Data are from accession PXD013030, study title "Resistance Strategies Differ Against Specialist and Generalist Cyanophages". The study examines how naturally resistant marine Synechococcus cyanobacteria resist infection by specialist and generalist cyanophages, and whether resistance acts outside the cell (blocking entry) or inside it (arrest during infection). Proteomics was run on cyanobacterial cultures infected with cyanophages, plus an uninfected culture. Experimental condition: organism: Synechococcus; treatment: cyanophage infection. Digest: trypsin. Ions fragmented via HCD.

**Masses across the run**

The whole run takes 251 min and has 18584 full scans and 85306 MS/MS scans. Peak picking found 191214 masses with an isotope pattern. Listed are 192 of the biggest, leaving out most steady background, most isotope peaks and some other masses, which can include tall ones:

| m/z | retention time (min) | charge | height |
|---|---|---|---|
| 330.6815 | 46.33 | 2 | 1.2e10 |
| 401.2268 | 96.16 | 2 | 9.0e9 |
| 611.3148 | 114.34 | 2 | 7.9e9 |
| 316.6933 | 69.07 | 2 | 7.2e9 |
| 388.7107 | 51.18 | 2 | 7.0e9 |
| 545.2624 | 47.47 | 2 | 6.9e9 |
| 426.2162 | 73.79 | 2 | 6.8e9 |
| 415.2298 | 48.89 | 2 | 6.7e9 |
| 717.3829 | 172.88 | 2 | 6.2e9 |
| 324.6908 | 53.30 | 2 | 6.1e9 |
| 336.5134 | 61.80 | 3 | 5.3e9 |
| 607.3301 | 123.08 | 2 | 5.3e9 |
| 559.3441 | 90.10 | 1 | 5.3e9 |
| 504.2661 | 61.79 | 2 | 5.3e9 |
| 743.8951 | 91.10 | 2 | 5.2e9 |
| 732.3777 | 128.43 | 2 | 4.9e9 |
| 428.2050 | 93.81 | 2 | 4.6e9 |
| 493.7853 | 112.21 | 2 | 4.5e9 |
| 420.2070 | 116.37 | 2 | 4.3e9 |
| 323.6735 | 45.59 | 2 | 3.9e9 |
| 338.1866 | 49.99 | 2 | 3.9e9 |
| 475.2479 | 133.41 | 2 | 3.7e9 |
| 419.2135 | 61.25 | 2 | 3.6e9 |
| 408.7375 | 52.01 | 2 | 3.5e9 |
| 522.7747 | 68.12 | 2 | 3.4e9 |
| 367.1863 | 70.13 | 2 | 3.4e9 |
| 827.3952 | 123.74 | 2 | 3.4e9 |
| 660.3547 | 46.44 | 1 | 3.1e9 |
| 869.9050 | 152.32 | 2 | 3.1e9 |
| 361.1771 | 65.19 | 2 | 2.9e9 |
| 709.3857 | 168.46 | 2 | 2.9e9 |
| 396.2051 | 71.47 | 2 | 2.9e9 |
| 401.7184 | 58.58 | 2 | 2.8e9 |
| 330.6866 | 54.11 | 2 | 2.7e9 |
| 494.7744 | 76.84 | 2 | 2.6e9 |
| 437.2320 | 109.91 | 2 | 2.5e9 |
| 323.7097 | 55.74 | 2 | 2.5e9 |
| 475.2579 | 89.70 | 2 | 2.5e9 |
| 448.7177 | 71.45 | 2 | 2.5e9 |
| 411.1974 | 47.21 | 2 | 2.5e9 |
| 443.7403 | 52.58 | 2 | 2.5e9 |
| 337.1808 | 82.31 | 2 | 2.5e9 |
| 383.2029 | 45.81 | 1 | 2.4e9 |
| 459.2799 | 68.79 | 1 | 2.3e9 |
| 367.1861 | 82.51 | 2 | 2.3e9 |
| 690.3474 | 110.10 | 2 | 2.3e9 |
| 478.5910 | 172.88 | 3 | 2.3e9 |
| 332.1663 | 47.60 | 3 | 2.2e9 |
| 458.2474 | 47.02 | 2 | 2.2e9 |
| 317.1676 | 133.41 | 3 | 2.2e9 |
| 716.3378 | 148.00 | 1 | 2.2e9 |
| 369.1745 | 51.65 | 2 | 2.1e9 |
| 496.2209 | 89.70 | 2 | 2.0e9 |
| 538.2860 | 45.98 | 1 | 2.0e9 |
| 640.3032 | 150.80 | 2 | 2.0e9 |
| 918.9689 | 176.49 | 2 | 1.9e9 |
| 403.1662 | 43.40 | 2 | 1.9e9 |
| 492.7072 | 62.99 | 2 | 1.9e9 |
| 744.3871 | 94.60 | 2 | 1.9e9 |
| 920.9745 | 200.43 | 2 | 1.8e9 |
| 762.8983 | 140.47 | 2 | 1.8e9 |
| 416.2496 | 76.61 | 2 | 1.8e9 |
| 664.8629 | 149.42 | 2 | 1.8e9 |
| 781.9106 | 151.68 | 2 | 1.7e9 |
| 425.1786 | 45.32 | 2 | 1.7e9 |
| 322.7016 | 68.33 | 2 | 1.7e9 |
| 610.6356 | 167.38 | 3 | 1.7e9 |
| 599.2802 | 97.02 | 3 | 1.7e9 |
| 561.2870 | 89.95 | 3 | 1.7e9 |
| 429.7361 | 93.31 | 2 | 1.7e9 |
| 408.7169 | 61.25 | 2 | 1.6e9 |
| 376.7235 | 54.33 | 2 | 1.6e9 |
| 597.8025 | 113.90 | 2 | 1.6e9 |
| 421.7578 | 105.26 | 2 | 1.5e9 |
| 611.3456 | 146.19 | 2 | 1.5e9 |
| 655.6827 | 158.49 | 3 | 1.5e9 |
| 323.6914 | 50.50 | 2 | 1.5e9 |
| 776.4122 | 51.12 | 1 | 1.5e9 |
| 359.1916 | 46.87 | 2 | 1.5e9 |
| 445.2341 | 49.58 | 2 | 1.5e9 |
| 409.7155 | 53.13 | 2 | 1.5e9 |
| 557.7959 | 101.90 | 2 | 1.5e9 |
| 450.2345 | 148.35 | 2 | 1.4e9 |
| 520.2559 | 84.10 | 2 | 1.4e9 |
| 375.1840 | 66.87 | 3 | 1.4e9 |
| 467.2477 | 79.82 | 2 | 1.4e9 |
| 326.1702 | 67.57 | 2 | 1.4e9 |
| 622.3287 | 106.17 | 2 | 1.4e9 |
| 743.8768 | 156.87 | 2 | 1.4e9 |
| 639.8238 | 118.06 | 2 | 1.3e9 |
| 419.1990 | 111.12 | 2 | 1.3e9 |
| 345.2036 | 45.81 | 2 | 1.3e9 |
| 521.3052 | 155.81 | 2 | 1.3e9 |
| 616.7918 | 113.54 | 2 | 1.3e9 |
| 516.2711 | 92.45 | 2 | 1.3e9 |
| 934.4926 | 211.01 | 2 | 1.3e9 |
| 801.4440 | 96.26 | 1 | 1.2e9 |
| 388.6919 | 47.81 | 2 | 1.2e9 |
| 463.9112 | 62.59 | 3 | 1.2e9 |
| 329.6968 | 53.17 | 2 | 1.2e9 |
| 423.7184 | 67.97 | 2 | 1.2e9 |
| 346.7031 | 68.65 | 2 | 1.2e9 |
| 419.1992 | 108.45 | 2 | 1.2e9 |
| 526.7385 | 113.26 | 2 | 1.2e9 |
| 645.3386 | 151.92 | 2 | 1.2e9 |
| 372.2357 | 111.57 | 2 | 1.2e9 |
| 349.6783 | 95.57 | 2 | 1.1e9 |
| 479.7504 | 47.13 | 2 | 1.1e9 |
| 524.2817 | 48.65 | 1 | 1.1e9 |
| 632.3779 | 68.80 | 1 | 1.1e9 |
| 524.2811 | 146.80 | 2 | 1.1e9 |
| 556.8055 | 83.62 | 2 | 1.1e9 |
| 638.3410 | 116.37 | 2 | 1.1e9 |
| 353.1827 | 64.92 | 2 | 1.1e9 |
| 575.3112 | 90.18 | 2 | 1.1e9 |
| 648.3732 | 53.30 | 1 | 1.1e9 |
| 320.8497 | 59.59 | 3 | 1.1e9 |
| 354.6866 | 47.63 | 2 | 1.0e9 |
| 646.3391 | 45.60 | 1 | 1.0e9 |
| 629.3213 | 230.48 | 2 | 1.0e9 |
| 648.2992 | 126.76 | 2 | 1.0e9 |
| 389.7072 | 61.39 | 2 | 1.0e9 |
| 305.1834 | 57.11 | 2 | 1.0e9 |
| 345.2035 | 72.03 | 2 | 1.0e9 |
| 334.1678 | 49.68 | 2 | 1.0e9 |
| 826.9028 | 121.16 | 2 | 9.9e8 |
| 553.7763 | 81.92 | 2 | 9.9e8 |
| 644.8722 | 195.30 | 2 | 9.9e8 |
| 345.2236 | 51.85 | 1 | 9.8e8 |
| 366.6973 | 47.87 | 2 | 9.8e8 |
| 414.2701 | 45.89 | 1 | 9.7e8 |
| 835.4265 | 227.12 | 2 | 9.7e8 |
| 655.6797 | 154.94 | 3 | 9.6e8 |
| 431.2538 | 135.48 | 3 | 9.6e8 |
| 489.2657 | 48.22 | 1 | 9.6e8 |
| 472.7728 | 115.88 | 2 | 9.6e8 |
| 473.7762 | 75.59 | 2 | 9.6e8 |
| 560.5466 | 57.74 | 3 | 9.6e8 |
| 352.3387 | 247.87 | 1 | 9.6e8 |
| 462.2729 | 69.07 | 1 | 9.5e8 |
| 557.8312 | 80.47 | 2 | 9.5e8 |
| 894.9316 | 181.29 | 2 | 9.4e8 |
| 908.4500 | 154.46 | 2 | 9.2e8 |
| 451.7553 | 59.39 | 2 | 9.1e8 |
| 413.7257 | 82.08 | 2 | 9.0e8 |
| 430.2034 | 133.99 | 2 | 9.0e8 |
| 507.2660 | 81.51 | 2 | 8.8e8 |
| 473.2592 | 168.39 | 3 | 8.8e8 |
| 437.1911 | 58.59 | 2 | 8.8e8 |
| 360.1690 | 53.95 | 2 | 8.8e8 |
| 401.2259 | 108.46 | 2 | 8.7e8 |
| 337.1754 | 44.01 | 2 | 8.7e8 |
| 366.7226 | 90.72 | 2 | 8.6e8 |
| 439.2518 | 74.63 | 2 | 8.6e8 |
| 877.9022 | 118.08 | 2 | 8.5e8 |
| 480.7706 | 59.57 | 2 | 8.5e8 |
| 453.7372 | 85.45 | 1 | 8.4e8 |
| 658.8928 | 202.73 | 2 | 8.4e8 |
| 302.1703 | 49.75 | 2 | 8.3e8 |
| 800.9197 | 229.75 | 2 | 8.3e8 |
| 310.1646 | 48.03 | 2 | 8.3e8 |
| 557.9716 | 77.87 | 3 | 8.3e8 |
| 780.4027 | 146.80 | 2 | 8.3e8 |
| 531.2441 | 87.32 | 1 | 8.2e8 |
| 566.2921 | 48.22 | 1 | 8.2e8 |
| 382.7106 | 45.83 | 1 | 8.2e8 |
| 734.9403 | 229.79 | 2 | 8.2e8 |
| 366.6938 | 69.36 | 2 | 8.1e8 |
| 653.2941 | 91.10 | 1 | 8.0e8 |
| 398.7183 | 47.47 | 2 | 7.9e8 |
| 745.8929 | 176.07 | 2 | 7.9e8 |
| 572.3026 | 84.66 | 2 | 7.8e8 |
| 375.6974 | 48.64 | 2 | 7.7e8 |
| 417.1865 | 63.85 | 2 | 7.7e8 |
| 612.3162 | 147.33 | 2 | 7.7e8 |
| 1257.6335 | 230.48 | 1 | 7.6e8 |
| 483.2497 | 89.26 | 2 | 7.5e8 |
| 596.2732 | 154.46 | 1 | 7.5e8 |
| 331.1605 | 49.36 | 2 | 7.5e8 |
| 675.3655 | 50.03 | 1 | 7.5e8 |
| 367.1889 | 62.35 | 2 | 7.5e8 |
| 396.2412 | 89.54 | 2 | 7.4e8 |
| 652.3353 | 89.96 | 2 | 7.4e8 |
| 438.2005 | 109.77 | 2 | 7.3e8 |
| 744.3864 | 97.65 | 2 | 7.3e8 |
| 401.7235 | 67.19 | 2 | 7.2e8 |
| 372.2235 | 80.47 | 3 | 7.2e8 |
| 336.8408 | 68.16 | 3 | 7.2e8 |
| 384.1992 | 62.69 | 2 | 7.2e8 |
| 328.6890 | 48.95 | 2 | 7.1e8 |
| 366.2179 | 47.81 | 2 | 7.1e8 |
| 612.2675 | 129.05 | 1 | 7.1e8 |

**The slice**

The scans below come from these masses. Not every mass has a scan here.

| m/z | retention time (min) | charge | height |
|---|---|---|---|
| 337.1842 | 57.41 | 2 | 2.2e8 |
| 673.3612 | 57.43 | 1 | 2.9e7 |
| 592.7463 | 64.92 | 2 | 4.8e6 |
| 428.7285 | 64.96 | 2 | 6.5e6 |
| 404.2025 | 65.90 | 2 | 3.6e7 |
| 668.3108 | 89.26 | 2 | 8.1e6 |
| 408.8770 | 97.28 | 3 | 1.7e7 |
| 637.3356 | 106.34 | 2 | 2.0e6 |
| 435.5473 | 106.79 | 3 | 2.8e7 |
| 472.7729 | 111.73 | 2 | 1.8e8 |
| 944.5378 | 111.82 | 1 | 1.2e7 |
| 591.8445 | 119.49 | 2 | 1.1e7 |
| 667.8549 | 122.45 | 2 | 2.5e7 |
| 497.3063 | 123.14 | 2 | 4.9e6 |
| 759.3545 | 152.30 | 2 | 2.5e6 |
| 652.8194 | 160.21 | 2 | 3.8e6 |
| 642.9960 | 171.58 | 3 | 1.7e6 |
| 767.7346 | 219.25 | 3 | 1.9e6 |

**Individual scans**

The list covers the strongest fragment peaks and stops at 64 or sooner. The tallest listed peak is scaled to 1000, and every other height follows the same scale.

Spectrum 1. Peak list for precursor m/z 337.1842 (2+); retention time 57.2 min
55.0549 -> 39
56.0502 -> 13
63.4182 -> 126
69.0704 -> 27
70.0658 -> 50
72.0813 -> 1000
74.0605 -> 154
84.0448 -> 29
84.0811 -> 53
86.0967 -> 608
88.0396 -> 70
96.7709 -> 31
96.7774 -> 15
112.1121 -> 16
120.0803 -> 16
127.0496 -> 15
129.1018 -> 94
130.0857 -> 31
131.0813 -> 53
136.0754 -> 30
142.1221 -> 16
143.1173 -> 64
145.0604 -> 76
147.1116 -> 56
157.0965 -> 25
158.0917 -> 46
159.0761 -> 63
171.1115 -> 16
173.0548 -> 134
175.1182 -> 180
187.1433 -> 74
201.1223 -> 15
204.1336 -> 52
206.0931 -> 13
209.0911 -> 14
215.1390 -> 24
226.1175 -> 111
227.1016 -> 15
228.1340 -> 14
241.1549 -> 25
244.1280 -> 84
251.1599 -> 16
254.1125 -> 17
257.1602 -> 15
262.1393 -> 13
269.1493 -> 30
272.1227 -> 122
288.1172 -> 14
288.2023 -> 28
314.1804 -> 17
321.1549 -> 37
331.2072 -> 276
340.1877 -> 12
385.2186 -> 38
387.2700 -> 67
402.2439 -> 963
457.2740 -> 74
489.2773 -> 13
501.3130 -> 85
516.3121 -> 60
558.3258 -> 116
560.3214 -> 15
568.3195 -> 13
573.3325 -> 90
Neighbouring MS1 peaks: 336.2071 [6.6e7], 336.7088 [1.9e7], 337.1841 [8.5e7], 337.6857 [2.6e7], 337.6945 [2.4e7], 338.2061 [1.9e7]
Fragment annotation:
175.1182	y(1)
331.2072	y(3)
402.2439	y(4)
501.3130	y(5)
251.1599	y(5)++
173.0548	b(2)
272.1227	b(3)
158.0917	y(1)-NH3
257.1602	y(2)-NH3
314.1804	y(3)-NH3
385.2186	y(4)-NH3
254.1125	b(3)-H2O
88.0396	a(1)
145.0604	a(2)
244.1280	a(3)
129.1018	internal GV-CO
143.1173	internal VA-CO
157.0965	internal GV
171.1115	internal VA
228.1340	internal GVA
72.0813	Imm-V
Proposed peptides:
1) DGVAGVR	almost certain, 98%

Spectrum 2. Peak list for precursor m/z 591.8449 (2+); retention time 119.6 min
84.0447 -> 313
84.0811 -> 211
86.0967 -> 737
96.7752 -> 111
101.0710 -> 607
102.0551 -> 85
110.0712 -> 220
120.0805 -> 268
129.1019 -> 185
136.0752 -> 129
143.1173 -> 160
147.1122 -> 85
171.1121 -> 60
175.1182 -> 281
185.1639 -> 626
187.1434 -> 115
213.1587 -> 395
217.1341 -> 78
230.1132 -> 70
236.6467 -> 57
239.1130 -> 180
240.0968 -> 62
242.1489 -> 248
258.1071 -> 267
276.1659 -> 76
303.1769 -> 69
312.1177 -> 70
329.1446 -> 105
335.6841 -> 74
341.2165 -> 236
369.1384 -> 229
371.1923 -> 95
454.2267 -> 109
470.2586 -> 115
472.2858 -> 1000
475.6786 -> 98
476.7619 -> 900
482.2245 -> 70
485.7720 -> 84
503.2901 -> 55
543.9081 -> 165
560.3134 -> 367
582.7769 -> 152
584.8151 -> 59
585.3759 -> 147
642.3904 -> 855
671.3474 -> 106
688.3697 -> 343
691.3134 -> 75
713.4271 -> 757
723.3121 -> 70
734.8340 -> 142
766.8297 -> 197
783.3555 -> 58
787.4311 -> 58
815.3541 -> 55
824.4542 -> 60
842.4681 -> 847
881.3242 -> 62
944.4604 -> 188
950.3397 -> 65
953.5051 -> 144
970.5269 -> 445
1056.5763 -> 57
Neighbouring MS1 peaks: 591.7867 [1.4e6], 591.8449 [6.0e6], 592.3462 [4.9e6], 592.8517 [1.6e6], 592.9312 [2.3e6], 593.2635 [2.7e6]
Fragment annotation:
175.1182	y(1)
276.1659	y(2)
472.2858	y(4)
642.3904	y(6)
713.4271	y(7)
842.4681	y(8)
970.5269	y(9)
485.7720	y(9)++
213.1587	b(2)
341.2165	b(3)
470.2586	b(4)
824.4542	y(8)-H2O
953.5051	y(9)-NH3
476.7619	y(9)-H2O++
185.1639	a(2)
143.1173	internal GL-CO
171.1121	internal GL
230.1132	internal QE-CO
240.0968	internal QE-H2O
242.1489	internal LQ
258.1071	internal QE
329.1446	internal QEA
371.1923	internal LQE
84.0447	Imm-E-H2O
86.0967	Imm-L/I
101.0710	Imm-Q
102.0551	Imm-E
Proposed peptides:
1) VLQEAGLPVTR	almost certain, 99%

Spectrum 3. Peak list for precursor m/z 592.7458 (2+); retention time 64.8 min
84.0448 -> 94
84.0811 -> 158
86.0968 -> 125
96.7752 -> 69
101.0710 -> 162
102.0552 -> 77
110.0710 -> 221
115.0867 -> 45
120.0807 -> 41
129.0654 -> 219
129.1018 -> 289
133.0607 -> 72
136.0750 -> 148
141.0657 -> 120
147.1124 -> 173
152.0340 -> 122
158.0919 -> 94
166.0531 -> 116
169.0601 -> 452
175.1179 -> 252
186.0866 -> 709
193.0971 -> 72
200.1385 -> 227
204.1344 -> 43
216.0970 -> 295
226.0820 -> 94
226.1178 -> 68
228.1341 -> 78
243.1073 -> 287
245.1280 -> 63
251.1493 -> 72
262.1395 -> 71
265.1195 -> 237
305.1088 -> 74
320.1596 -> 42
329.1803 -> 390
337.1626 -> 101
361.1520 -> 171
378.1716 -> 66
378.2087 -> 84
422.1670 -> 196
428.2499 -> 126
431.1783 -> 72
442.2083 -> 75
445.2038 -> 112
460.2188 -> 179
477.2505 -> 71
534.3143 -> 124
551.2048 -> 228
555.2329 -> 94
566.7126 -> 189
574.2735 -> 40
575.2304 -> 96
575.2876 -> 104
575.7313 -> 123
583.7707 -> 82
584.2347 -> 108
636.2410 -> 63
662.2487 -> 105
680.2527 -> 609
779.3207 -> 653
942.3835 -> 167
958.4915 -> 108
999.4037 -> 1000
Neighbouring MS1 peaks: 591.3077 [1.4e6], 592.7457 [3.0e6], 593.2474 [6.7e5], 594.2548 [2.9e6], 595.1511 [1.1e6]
Fragment annotation:
147.1124	y(1)
262.1395	y(2)
422.1670	y(3)
551.2048	y(4)
680.2527	y(5)
779.3207	y(6)
942.3835	y(7)
999.4037	y(8)
186.0866	b(2)
243.1073	b(3)
129.1018	y(1)-H2O
662.2487	y(5)-H2O
555.2329	y(9)-H2O++
169.0601	b(2)-NH3
226.0820	b(3)-NH3
158.0919	a(2)
584.2347	prec-NH3++
320.1596	internal GYV
84.0448	Imm-E-H2O
84.0811	Imm-K-NH3
101.0710	Imm-Q
102.0552	Imm-E
136.0750	Imm-Y
Proposed peptides:
1) GQGYVEEC[Carbamidomethyl]DK	almost certain, 99%

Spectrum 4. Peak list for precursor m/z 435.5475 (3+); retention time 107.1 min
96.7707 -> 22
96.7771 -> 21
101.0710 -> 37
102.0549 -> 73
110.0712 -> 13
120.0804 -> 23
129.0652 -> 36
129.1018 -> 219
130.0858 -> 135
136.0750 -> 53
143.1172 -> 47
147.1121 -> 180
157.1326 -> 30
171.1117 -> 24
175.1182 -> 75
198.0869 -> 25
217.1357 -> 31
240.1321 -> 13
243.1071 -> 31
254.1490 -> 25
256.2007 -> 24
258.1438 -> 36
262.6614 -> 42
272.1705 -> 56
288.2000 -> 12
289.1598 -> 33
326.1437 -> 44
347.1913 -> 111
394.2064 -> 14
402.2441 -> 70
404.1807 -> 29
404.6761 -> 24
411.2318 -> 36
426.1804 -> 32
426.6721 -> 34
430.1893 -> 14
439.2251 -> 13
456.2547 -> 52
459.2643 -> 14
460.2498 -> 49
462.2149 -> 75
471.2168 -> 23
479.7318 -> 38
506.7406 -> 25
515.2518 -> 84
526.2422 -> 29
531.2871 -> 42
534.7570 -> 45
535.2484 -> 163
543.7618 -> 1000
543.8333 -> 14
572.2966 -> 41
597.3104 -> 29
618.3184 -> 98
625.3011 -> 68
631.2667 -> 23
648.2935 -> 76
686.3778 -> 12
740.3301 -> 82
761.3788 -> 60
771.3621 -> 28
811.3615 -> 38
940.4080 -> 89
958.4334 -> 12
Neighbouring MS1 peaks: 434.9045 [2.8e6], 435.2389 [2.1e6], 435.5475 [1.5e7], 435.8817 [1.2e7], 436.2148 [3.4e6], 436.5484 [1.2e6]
Fragment annotation:
147.1121	y(1)
347.1913	y(3)
462.2149	y(4)
648.2935	y(5)
761.3788	y(6)
171.1117	b(1)
958.4334	b(8)
129.1018	y(1)-H2O
130.0858	y(1)-NH3
258.1438	y(2)-H2O
631.2667	y(5)-NH3
526.2422	b(5)-H2O
143.1172	a(1)
102.0549	Imm-E
Proposed peptides:
1) [Carbamidomethyl]-IGANMIWDAEK	about even, 50%
2) IGANM[Carbamidomethyl]IWDAEK	less likely, 15%
Same sequence; the site is what is uncertain.

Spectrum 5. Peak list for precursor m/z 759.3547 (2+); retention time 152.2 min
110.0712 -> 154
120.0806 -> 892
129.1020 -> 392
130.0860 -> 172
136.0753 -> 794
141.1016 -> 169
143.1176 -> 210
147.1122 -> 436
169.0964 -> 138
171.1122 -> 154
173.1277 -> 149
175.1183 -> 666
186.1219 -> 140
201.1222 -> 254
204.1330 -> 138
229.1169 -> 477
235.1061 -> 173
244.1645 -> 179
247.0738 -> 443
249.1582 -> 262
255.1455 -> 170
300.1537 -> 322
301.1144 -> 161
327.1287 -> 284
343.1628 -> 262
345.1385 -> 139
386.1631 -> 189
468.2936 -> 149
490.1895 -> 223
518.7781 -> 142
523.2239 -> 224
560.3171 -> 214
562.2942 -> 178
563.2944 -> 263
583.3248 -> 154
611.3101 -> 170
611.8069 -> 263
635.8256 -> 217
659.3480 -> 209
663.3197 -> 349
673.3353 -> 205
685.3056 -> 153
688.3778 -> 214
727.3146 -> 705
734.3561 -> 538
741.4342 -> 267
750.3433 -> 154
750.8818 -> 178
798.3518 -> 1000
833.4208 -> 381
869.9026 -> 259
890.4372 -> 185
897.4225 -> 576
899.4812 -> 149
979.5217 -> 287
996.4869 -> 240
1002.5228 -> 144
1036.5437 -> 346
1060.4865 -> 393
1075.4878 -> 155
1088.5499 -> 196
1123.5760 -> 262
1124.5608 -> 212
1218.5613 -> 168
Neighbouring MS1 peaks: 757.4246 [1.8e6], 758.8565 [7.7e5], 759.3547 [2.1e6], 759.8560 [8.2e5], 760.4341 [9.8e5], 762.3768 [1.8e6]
Fragment annotation:
175.1183	y(1)
523.2239	y(4)
727.3146	y(6)
798.3518	y(7)
897.4225	y(8)
1060.4865	y(9)
1218.5613	y(11)
229.1169	b(2)
300.1537	b(3)
663.3197	y(6)-CH4SO
734.3561	y(7)-CH4SO
833.4208	y(8)-CH4SO
996.4869	y(9)-CH4SO
201.1222	a(2)
750.3433	prec-H2O++
345.1385	internal DAGT
120.0806	Imm-F
136.0753	Imm-Y
Proposed peptides:
1) IDAGTYVAGFSNM[Oxidation]R	almost certain, 99%

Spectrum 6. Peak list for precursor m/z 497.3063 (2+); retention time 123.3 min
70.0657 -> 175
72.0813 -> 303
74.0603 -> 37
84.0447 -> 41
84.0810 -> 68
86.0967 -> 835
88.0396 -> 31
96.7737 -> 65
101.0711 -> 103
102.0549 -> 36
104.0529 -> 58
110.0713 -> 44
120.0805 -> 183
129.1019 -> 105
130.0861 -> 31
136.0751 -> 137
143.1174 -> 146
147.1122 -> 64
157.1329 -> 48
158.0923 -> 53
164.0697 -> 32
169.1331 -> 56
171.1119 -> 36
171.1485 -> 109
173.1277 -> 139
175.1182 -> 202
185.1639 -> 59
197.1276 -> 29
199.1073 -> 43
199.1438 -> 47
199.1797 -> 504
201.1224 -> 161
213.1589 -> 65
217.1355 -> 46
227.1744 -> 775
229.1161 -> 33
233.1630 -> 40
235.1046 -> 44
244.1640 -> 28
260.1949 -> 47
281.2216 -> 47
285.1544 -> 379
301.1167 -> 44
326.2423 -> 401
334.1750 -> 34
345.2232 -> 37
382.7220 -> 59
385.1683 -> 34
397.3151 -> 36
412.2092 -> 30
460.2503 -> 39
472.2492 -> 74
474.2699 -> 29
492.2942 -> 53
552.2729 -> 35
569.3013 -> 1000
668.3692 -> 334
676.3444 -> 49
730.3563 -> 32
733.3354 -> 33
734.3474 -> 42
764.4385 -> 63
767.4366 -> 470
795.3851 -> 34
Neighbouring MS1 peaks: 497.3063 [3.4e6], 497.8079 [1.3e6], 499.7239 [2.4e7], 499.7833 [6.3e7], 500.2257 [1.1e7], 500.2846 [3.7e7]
Fragment annotation:
175.1182	y(1)
472.2492	y(4)
569.3013	y(5)
285.1544	y(5)++
668.3692	y(6)
767.4366	y(7)
227.1744	b(2)
326.2423	b(3)
158.0923	y(1)-NH3
552.2729	y(5)-NH3
199.1797	a(2)
169.1331	internal VP-CO
171.1485	internal VV-CO
185.1639	internal LV-CO
197.1276	internal VP
199.1438	internal VV
213.1589	internal LV
70.0657	Imm-P
72.0813	Imm-V
84.0447	Imm-E-H2O
86.0967	Imm-L/I
102.0549	Imm-E
Proposed peptides:
1) LLVVPPAER	almost certain, 99%

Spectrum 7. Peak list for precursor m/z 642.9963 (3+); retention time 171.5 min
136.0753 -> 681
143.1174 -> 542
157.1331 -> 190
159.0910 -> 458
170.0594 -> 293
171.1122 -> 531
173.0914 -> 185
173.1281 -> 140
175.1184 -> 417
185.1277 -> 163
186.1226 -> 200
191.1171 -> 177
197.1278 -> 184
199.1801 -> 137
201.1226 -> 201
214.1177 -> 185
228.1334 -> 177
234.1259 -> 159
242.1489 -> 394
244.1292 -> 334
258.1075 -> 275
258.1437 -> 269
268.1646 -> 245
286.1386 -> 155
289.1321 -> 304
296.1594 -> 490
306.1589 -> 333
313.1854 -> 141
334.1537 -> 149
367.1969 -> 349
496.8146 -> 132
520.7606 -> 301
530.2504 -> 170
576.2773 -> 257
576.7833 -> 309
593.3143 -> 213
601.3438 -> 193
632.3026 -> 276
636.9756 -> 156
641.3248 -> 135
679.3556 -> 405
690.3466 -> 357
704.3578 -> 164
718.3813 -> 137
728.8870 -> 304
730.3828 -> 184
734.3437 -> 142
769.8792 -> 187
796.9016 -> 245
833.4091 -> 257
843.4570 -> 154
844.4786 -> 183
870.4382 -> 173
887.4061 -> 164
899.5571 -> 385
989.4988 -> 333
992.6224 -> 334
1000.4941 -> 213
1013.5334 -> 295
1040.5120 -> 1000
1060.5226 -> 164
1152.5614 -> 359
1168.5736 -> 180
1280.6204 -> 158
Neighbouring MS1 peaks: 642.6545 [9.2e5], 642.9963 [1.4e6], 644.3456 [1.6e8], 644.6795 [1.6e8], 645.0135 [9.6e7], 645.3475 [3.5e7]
Fragment annotation:
175.1184	y(1)
1040.5120	y(8)
520.7606	y(8)++
1168.5736	y(9)
641.3248	y(10)++
769.8792	y(13)++
171.1122	b(2)
242.1489	b(3)
833.4091	b(15)++
576.2773	y(9)-NH3++
870.4382	b(9)-NH3
143.1174	a(2)
258.1075	internal GEA
313.1854	internal ALQ
136.0753	Imm-Y
576.7833	y(9)-NH3++ 13C
Proposed peptides:
1) AVAFGEALQPDFK[Carbamidomethyl]AYSR	about even, 55%
2) AVAFGEALQPD[Carbamidomethyl]FKAYSR	less likely, 10%
Same sequence; the site is what is uncertain.

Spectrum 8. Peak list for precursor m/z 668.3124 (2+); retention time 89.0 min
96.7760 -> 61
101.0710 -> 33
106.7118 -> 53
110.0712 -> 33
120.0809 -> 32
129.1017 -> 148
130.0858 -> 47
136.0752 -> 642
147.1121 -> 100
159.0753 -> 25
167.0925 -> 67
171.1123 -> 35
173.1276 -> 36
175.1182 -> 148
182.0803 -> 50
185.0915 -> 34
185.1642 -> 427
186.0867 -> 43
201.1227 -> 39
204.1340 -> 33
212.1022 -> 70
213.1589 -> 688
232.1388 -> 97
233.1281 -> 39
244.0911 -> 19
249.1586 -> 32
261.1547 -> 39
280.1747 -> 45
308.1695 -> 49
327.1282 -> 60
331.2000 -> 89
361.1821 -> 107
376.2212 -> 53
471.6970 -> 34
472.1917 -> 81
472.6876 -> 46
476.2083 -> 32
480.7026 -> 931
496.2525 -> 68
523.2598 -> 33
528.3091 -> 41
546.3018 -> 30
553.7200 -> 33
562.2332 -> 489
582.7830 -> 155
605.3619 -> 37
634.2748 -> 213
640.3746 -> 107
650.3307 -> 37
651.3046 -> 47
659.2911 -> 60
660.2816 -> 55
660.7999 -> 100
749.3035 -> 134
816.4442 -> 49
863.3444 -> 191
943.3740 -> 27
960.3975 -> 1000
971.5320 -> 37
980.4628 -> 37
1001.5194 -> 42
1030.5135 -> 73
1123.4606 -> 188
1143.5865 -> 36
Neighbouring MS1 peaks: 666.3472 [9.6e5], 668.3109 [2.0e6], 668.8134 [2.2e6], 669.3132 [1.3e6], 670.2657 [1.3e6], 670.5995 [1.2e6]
Fragment annotation:
175.1182	y(1)
232.1388	y(2)
361.1821	y(3)
476.2083	y(4)
634.2748	y(6)
749.3035	y(7)
863.3444	y(8)
960.3975	y(9)
480.7026	y(9)++
1123.4606	y(10)
562.2332	y(10)++
213.1589	b(2)
376.2212	b(3)
943.3740	y(9)-NH3
471.6970	y(9)-H2O++
472.1917	y(9)-NH3++
553.7200	y(10)-NH3++
185.1642	a(2)
159.0753	internal GT
212.1022	internal PN
327.1282	internal PND
136.0752	Imm-Y
Proposed peptides:
1) VLYPNDGTDEGR	almost certain, 99%

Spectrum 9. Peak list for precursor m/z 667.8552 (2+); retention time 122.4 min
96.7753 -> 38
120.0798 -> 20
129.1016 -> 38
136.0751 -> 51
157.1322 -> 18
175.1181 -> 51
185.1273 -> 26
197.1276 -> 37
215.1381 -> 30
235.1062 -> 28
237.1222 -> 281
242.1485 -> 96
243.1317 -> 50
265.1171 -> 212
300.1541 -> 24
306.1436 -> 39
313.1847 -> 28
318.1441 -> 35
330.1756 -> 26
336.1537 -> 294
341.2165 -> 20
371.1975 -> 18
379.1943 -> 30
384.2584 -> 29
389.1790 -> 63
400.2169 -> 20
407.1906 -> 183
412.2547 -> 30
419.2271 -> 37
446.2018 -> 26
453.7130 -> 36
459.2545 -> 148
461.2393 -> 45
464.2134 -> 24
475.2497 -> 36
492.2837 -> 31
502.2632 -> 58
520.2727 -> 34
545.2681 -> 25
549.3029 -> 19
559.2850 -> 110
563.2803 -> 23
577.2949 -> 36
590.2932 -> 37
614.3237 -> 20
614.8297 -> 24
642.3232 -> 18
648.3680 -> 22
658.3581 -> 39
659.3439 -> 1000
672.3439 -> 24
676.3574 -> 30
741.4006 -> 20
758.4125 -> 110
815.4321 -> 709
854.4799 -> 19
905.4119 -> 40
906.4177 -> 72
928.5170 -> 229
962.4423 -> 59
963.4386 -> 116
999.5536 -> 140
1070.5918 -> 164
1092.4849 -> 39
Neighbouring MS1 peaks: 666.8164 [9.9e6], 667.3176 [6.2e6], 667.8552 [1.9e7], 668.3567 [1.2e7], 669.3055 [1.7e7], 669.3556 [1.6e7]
Fragment annotation:
175.1181	y(1)
461.2393	y(5)
659.3439	y(7)
330.1756	y(7)++
758.4125	y(8)
815.4321	y(9)
928.5170	y(10)
999.5536	y(11)
1070.5918	y(12)
265.1171	b(2)
336.1537	b(3)
407.1906	b(4)
520.2727	b(5)
577.2949	b(6)
676.3574	b(7)
545.2681	y(6)-NH3
642.3232	y(7)-NH3
371.1975	y(8)-NH3++
318.1441	b(3)-H2O
389.1790	b(4)-H2O
502.2632	b(5)-H2O
559.2850	b(6)-H2O
658.3581	b(7)-H2O
237.1222	a(2)
379.1943	a(4)
549.3029	a(6)
648.3680	a(7)
157.1322	internal AL-CO
185.1273	internal AL
197.1276	internal VP
235.1062	internal YA
242.1485	internal ALG
306.1436	internal YAA
313.1847	internal AALG
341.2165	internal ALGV
419.2271	internal YAAL
136.0751	Imm-Y
Proposed peptides:
1) TYAALGVPTGSAAR	almost certain, 99%

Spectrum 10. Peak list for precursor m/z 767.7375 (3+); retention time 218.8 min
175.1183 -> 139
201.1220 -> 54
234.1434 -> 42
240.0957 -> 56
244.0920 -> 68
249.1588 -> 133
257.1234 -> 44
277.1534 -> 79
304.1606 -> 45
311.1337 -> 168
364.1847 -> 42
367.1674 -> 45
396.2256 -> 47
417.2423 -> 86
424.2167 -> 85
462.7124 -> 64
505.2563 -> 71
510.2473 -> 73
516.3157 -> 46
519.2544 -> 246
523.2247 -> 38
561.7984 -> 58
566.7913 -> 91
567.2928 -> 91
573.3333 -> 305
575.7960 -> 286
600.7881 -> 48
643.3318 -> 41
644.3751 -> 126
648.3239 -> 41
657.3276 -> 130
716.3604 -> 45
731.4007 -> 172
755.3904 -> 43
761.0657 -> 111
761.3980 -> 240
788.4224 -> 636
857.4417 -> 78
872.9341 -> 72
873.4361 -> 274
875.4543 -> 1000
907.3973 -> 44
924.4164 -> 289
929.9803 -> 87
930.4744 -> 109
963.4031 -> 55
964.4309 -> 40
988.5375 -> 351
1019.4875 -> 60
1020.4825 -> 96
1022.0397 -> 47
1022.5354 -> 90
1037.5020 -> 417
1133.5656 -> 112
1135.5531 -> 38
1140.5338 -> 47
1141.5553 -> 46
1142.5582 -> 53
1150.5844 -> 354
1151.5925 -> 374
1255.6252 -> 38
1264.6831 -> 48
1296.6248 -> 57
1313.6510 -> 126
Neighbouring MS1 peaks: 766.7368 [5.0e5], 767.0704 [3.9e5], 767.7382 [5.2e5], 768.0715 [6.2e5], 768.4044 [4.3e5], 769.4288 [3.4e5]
Fragment annotation:
175.1183	y(1)
304.1606	y(2)
417.2423	y(3)
516.3157	y(4)
573.3333	y(5)
644.3751	y(6)
731.4007	y(7)
788.4224	y(8)
875.4543	y(9)
988.5375	y(10)
1151.5925	y(11)
1264.6831	y(12)
367.1674	b(3)
924.4164	b(8)
462.7124	b(8)++
1037.5020	b(9)
519.2544	b(9)++
1150.5844	b(10)
575.7960	b(10)++
1313.6510	b(11)
657.3276	b(11)++
857.4417	y(9)-H2O
907.3973	b(8)-NH3
1019.4875	b(9)-H2O
1020.4825	b(9)-NH3
510.2473	b(9)-H2O++
1133.5656	b(10)-NH3
566.7913	b(10)-H2O++
1296.6248	b(11)-NH3
648.3239	b(11)-H2O++
201.1220	internal IS
249.1588	internal LY-CO
277.1534	internal LY
364.1847	internal YIS
567.2928	b(10)-H2O++ 13C
Proposed peptides:
1) QTHPDTPFILYISGSAGVLER	highly likely, 90%

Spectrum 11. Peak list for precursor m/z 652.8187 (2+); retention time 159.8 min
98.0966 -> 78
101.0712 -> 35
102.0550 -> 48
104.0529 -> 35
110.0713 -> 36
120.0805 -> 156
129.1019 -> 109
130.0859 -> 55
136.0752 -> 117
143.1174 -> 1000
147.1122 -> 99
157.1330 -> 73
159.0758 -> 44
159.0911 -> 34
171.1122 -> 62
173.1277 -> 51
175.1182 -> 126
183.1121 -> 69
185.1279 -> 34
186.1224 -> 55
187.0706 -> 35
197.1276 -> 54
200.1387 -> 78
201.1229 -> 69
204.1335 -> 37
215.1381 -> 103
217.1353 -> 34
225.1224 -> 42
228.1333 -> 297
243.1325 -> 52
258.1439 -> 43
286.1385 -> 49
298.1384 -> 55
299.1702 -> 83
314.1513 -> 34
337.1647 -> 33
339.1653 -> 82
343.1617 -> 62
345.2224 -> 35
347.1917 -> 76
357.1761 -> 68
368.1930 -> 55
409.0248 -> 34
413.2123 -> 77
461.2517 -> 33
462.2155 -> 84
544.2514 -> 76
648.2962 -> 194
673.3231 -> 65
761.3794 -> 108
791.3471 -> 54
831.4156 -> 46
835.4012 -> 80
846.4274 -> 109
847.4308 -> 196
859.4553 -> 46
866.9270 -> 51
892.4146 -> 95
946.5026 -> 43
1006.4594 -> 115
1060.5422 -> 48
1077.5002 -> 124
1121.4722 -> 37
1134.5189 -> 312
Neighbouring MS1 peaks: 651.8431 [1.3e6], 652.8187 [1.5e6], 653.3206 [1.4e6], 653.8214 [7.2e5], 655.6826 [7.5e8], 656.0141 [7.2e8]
Fragment annotation:
147.1122	y(1)
347.1917	y(3)
462.2155	y(4)
648.2962	y(5)
761.3794	y(6)
892.4146	y(7)
1006.4594	y(8)
1077.5002	y(9)
1134.5189	y(10)
171.1122	b(1)
228.1333	b(2)
299.1702	b(3)
413.2123	b(4)
544.2514	b(5)
129.1019	y(1)-H2O
130.0859	y(1)-NH3
258.1439	y(2)-H2O
143.1174	a(1)
200.1387	a(2)
159.0758	internal DA-CO
187.0706	internal DA
102.0550	Imm-E
104.0529	Imm-M
159.0911	Imm-W
Proposed peptides:
1) [Carbamidomethyl]-IGANMIWDAEK	highly likely, 85%

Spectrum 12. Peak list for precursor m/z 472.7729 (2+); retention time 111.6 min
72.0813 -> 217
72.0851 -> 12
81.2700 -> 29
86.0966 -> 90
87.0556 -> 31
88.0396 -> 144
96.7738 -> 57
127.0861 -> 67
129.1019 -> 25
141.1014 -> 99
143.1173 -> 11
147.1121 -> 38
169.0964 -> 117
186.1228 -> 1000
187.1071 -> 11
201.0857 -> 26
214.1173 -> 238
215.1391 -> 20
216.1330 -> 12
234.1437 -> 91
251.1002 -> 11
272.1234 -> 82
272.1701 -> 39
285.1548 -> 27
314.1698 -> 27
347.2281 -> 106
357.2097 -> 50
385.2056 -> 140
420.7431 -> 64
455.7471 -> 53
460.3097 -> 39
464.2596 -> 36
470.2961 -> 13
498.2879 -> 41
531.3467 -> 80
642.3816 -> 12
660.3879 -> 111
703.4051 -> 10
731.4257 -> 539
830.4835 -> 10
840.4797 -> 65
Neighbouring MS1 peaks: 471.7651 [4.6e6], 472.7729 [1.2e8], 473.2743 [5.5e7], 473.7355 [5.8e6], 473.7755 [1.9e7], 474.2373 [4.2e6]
Fragment annotation:
147.1121	y(1)
234.1437	y(2)
347.2281	y(3)
460.3097	y(4)
531.3467	y(5)
660.3879	y(6)
731.4257	y(7)
214.1173	b(2)
285.1548	b(3)
129.1019	y(1)-H2O
216.1330	y(2)-H2O
642.3816	y(6)-H2O
357.2097	y(7)-H2O++
87.0556	a(1)
186.1228	a(2)
464.2596	prec-NH3++
201.0857	internal AE
272.1234	internal AEA
314.1698	internal EAI
385.2056	internal AEAI
72.0813	Imm-V
86.0966	Imm-L/I
Proposed peptides:
1) NVAEAIISK	almost certain, 99%

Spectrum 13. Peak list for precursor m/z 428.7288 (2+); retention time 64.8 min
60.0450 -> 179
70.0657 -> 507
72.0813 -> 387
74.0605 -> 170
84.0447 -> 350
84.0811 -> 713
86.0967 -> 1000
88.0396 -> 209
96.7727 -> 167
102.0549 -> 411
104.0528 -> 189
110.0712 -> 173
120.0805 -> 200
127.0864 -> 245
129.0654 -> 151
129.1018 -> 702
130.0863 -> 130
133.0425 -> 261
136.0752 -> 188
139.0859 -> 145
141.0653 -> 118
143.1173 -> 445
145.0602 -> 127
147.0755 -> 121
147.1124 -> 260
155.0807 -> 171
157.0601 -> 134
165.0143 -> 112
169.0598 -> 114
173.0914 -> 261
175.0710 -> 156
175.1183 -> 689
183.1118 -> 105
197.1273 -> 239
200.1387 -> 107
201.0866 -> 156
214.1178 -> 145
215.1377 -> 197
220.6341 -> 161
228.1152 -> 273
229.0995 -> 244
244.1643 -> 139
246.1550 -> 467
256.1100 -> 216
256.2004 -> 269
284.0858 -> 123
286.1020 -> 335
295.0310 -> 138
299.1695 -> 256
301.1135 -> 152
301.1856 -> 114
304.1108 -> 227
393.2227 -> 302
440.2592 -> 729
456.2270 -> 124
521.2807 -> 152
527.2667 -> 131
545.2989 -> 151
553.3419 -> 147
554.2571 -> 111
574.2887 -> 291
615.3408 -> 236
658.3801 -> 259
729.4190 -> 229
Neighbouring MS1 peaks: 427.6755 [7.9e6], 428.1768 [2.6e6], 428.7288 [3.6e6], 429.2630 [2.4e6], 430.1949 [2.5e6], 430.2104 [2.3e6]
Fragment annotation:
175.1183	y(1)
246.1550	y(2)
440.2592	y(4)
220.6341	y(4)++
553.3419	y(5)
175.0710	b(2)
304.1108	b(3)
157.0601	b(2)-H2O
286.1020	b(3)-H2O
60.0450	a(1)
147.0755	a(2)
70.0657	Imm-P
84.0447	Imm-E-H2O
86.0967	Imm-L/I
102.0549	Imm-E
Proposed peptides:
1) SSELPPAR	almost certain, 98%

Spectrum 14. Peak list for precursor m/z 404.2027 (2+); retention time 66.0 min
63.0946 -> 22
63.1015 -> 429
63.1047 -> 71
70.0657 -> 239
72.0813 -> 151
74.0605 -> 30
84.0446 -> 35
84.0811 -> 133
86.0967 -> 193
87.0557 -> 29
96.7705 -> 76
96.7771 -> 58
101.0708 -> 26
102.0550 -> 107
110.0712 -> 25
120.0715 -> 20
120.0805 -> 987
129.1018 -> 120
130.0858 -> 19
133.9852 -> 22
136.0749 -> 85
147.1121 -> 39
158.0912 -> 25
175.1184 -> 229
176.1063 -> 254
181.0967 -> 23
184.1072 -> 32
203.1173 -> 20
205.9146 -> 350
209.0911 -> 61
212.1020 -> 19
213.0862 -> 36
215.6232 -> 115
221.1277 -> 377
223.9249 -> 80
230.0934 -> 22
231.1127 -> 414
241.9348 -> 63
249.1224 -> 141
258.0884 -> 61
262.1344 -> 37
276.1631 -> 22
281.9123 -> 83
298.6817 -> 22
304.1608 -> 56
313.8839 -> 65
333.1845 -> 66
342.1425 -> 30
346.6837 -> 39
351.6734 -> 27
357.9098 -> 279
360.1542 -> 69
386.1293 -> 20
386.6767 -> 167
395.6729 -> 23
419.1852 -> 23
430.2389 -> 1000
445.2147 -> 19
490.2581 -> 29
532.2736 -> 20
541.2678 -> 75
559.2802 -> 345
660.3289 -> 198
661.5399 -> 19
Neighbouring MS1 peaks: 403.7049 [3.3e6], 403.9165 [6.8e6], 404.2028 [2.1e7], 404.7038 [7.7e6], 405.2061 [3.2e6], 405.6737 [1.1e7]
Fragment annotation:
175.1184	y(1)
276.1631	y(2)
333.1845	y(3)
430.2389	y(4)
215.6232	y(4)++
559.2802	y(5)
660.3289	y(6)
249.1224	b(2)
158.0912	y(1)-NH3
541.2678	y(5)-H2O
231.1127	b(2)-H2O
360.1542	b(3)-H2O
221.1277	a(2)
70.0657	Imm-P
74.0605	Imm-T
84.0446	Imm-E-H2O
102.0550	Imm-E
120.0805	Imm-F
Proposed peptides:
1) FTEPGTR	almost certain, 99%

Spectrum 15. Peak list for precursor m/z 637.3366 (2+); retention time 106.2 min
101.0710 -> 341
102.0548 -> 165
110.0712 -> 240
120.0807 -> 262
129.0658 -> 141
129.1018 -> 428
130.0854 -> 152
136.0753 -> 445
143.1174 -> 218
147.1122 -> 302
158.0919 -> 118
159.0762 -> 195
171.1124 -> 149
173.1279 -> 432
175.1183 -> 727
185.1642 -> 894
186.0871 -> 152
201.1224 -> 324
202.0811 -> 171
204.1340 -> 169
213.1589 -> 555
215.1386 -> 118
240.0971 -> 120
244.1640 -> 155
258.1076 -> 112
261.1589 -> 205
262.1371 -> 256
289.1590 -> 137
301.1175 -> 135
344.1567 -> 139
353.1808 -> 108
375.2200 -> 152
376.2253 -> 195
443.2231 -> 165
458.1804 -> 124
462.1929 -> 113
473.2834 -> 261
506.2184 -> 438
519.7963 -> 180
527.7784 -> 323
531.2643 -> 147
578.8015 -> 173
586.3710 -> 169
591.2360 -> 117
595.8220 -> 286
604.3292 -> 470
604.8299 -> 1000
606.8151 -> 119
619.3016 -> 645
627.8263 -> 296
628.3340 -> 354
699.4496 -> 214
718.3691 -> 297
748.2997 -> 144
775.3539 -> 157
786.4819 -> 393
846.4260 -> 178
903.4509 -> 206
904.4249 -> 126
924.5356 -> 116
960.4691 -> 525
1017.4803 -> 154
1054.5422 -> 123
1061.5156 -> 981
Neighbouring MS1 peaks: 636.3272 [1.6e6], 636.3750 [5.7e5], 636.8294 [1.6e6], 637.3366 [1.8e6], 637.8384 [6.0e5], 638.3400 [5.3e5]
Fragment annotation:
175.1183	y(1)
506.2184	y(4)
619.3016	y(5)
718.3691	y(6)
846.4260	y(7)
903.4509	y(8)
960.4691	y(9)
1061.5156	y(10)
531.2643	y(10)++
213.1589	b(2)
158.0919	y(1)-NH3
443.2231	y(8)-H2O++
578.8015	y(11)-H2O++
185.1642	a(2)
628.3340	prec-H2O++
344.1567	internal TGGQ
101.0710	Imm-Q
102.0548	Imm-E
Proposed peptides:
1) VLTGGQVISEDR	almost certain, 99%

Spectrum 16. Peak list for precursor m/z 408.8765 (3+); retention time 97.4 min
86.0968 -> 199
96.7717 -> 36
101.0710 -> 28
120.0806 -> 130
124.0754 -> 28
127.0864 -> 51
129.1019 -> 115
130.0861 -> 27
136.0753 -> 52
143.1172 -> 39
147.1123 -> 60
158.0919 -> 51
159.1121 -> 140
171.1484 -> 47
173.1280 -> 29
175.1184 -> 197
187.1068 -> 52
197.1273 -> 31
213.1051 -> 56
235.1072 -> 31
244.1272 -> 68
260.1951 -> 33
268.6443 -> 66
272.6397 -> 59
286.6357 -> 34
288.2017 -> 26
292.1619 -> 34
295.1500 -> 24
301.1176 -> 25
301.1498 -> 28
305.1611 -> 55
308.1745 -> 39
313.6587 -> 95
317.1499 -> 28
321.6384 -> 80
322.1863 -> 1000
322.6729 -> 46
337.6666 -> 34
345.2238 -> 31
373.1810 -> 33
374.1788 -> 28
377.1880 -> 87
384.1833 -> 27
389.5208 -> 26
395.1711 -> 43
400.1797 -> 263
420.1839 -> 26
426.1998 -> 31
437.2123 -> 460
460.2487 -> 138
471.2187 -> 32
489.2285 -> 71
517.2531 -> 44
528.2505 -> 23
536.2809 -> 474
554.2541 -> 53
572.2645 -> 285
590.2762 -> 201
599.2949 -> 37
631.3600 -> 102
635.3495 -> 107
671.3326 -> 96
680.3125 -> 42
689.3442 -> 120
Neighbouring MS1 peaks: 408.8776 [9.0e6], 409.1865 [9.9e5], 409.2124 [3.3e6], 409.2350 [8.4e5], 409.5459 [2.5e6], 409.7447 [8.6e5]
Fragment annotation: nothing assigned
Proposed peptides: no peptide assigned

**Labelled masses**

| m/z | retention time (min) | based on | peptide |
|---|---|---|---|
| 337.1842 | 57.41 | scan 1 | DGVAGVR |
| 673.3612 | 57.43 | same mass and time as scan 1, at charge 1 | DGVAGVR |
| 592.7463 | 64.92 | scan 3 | GQGYVEEC[Carbamidomethyl]DK |
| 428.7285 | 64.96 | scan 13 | SSELPPAR |
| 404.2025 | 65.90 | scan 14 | FTEPGTR |
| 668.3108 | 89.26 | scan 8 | VLYPNDGTDEGR |
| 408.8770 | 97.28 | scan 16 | no label |
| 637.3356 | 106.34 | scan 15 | VLTGGQVISEDR |
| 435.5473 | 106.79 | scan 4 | [Carbamidomethyl]-IGANMIWDAEK (uncertain) |
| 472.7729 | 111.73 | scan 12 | NVAEAIISK |
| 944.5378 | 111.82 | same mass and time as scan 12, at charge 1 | NVAEAIISK |
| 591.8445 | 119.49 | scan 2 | VLQEAGLPVTR |
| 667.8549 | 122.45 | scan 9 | TYAALGVPTGSAAR |
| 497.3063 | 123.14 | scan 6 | LLVVPPAER |
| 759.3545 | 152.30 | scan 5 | IDAGTYVAGFSNM[Oxidation]R |
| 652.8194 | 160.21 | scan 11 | [Carbamidomethyl]-IGANMIWDAEK |
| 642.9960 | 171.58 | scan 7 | AVAFGEALQPDFK[Carbamidomethyl]AYSR (uncertain) |
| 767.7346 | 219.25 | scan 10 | QTHPDTPFILYISGSAGVLER |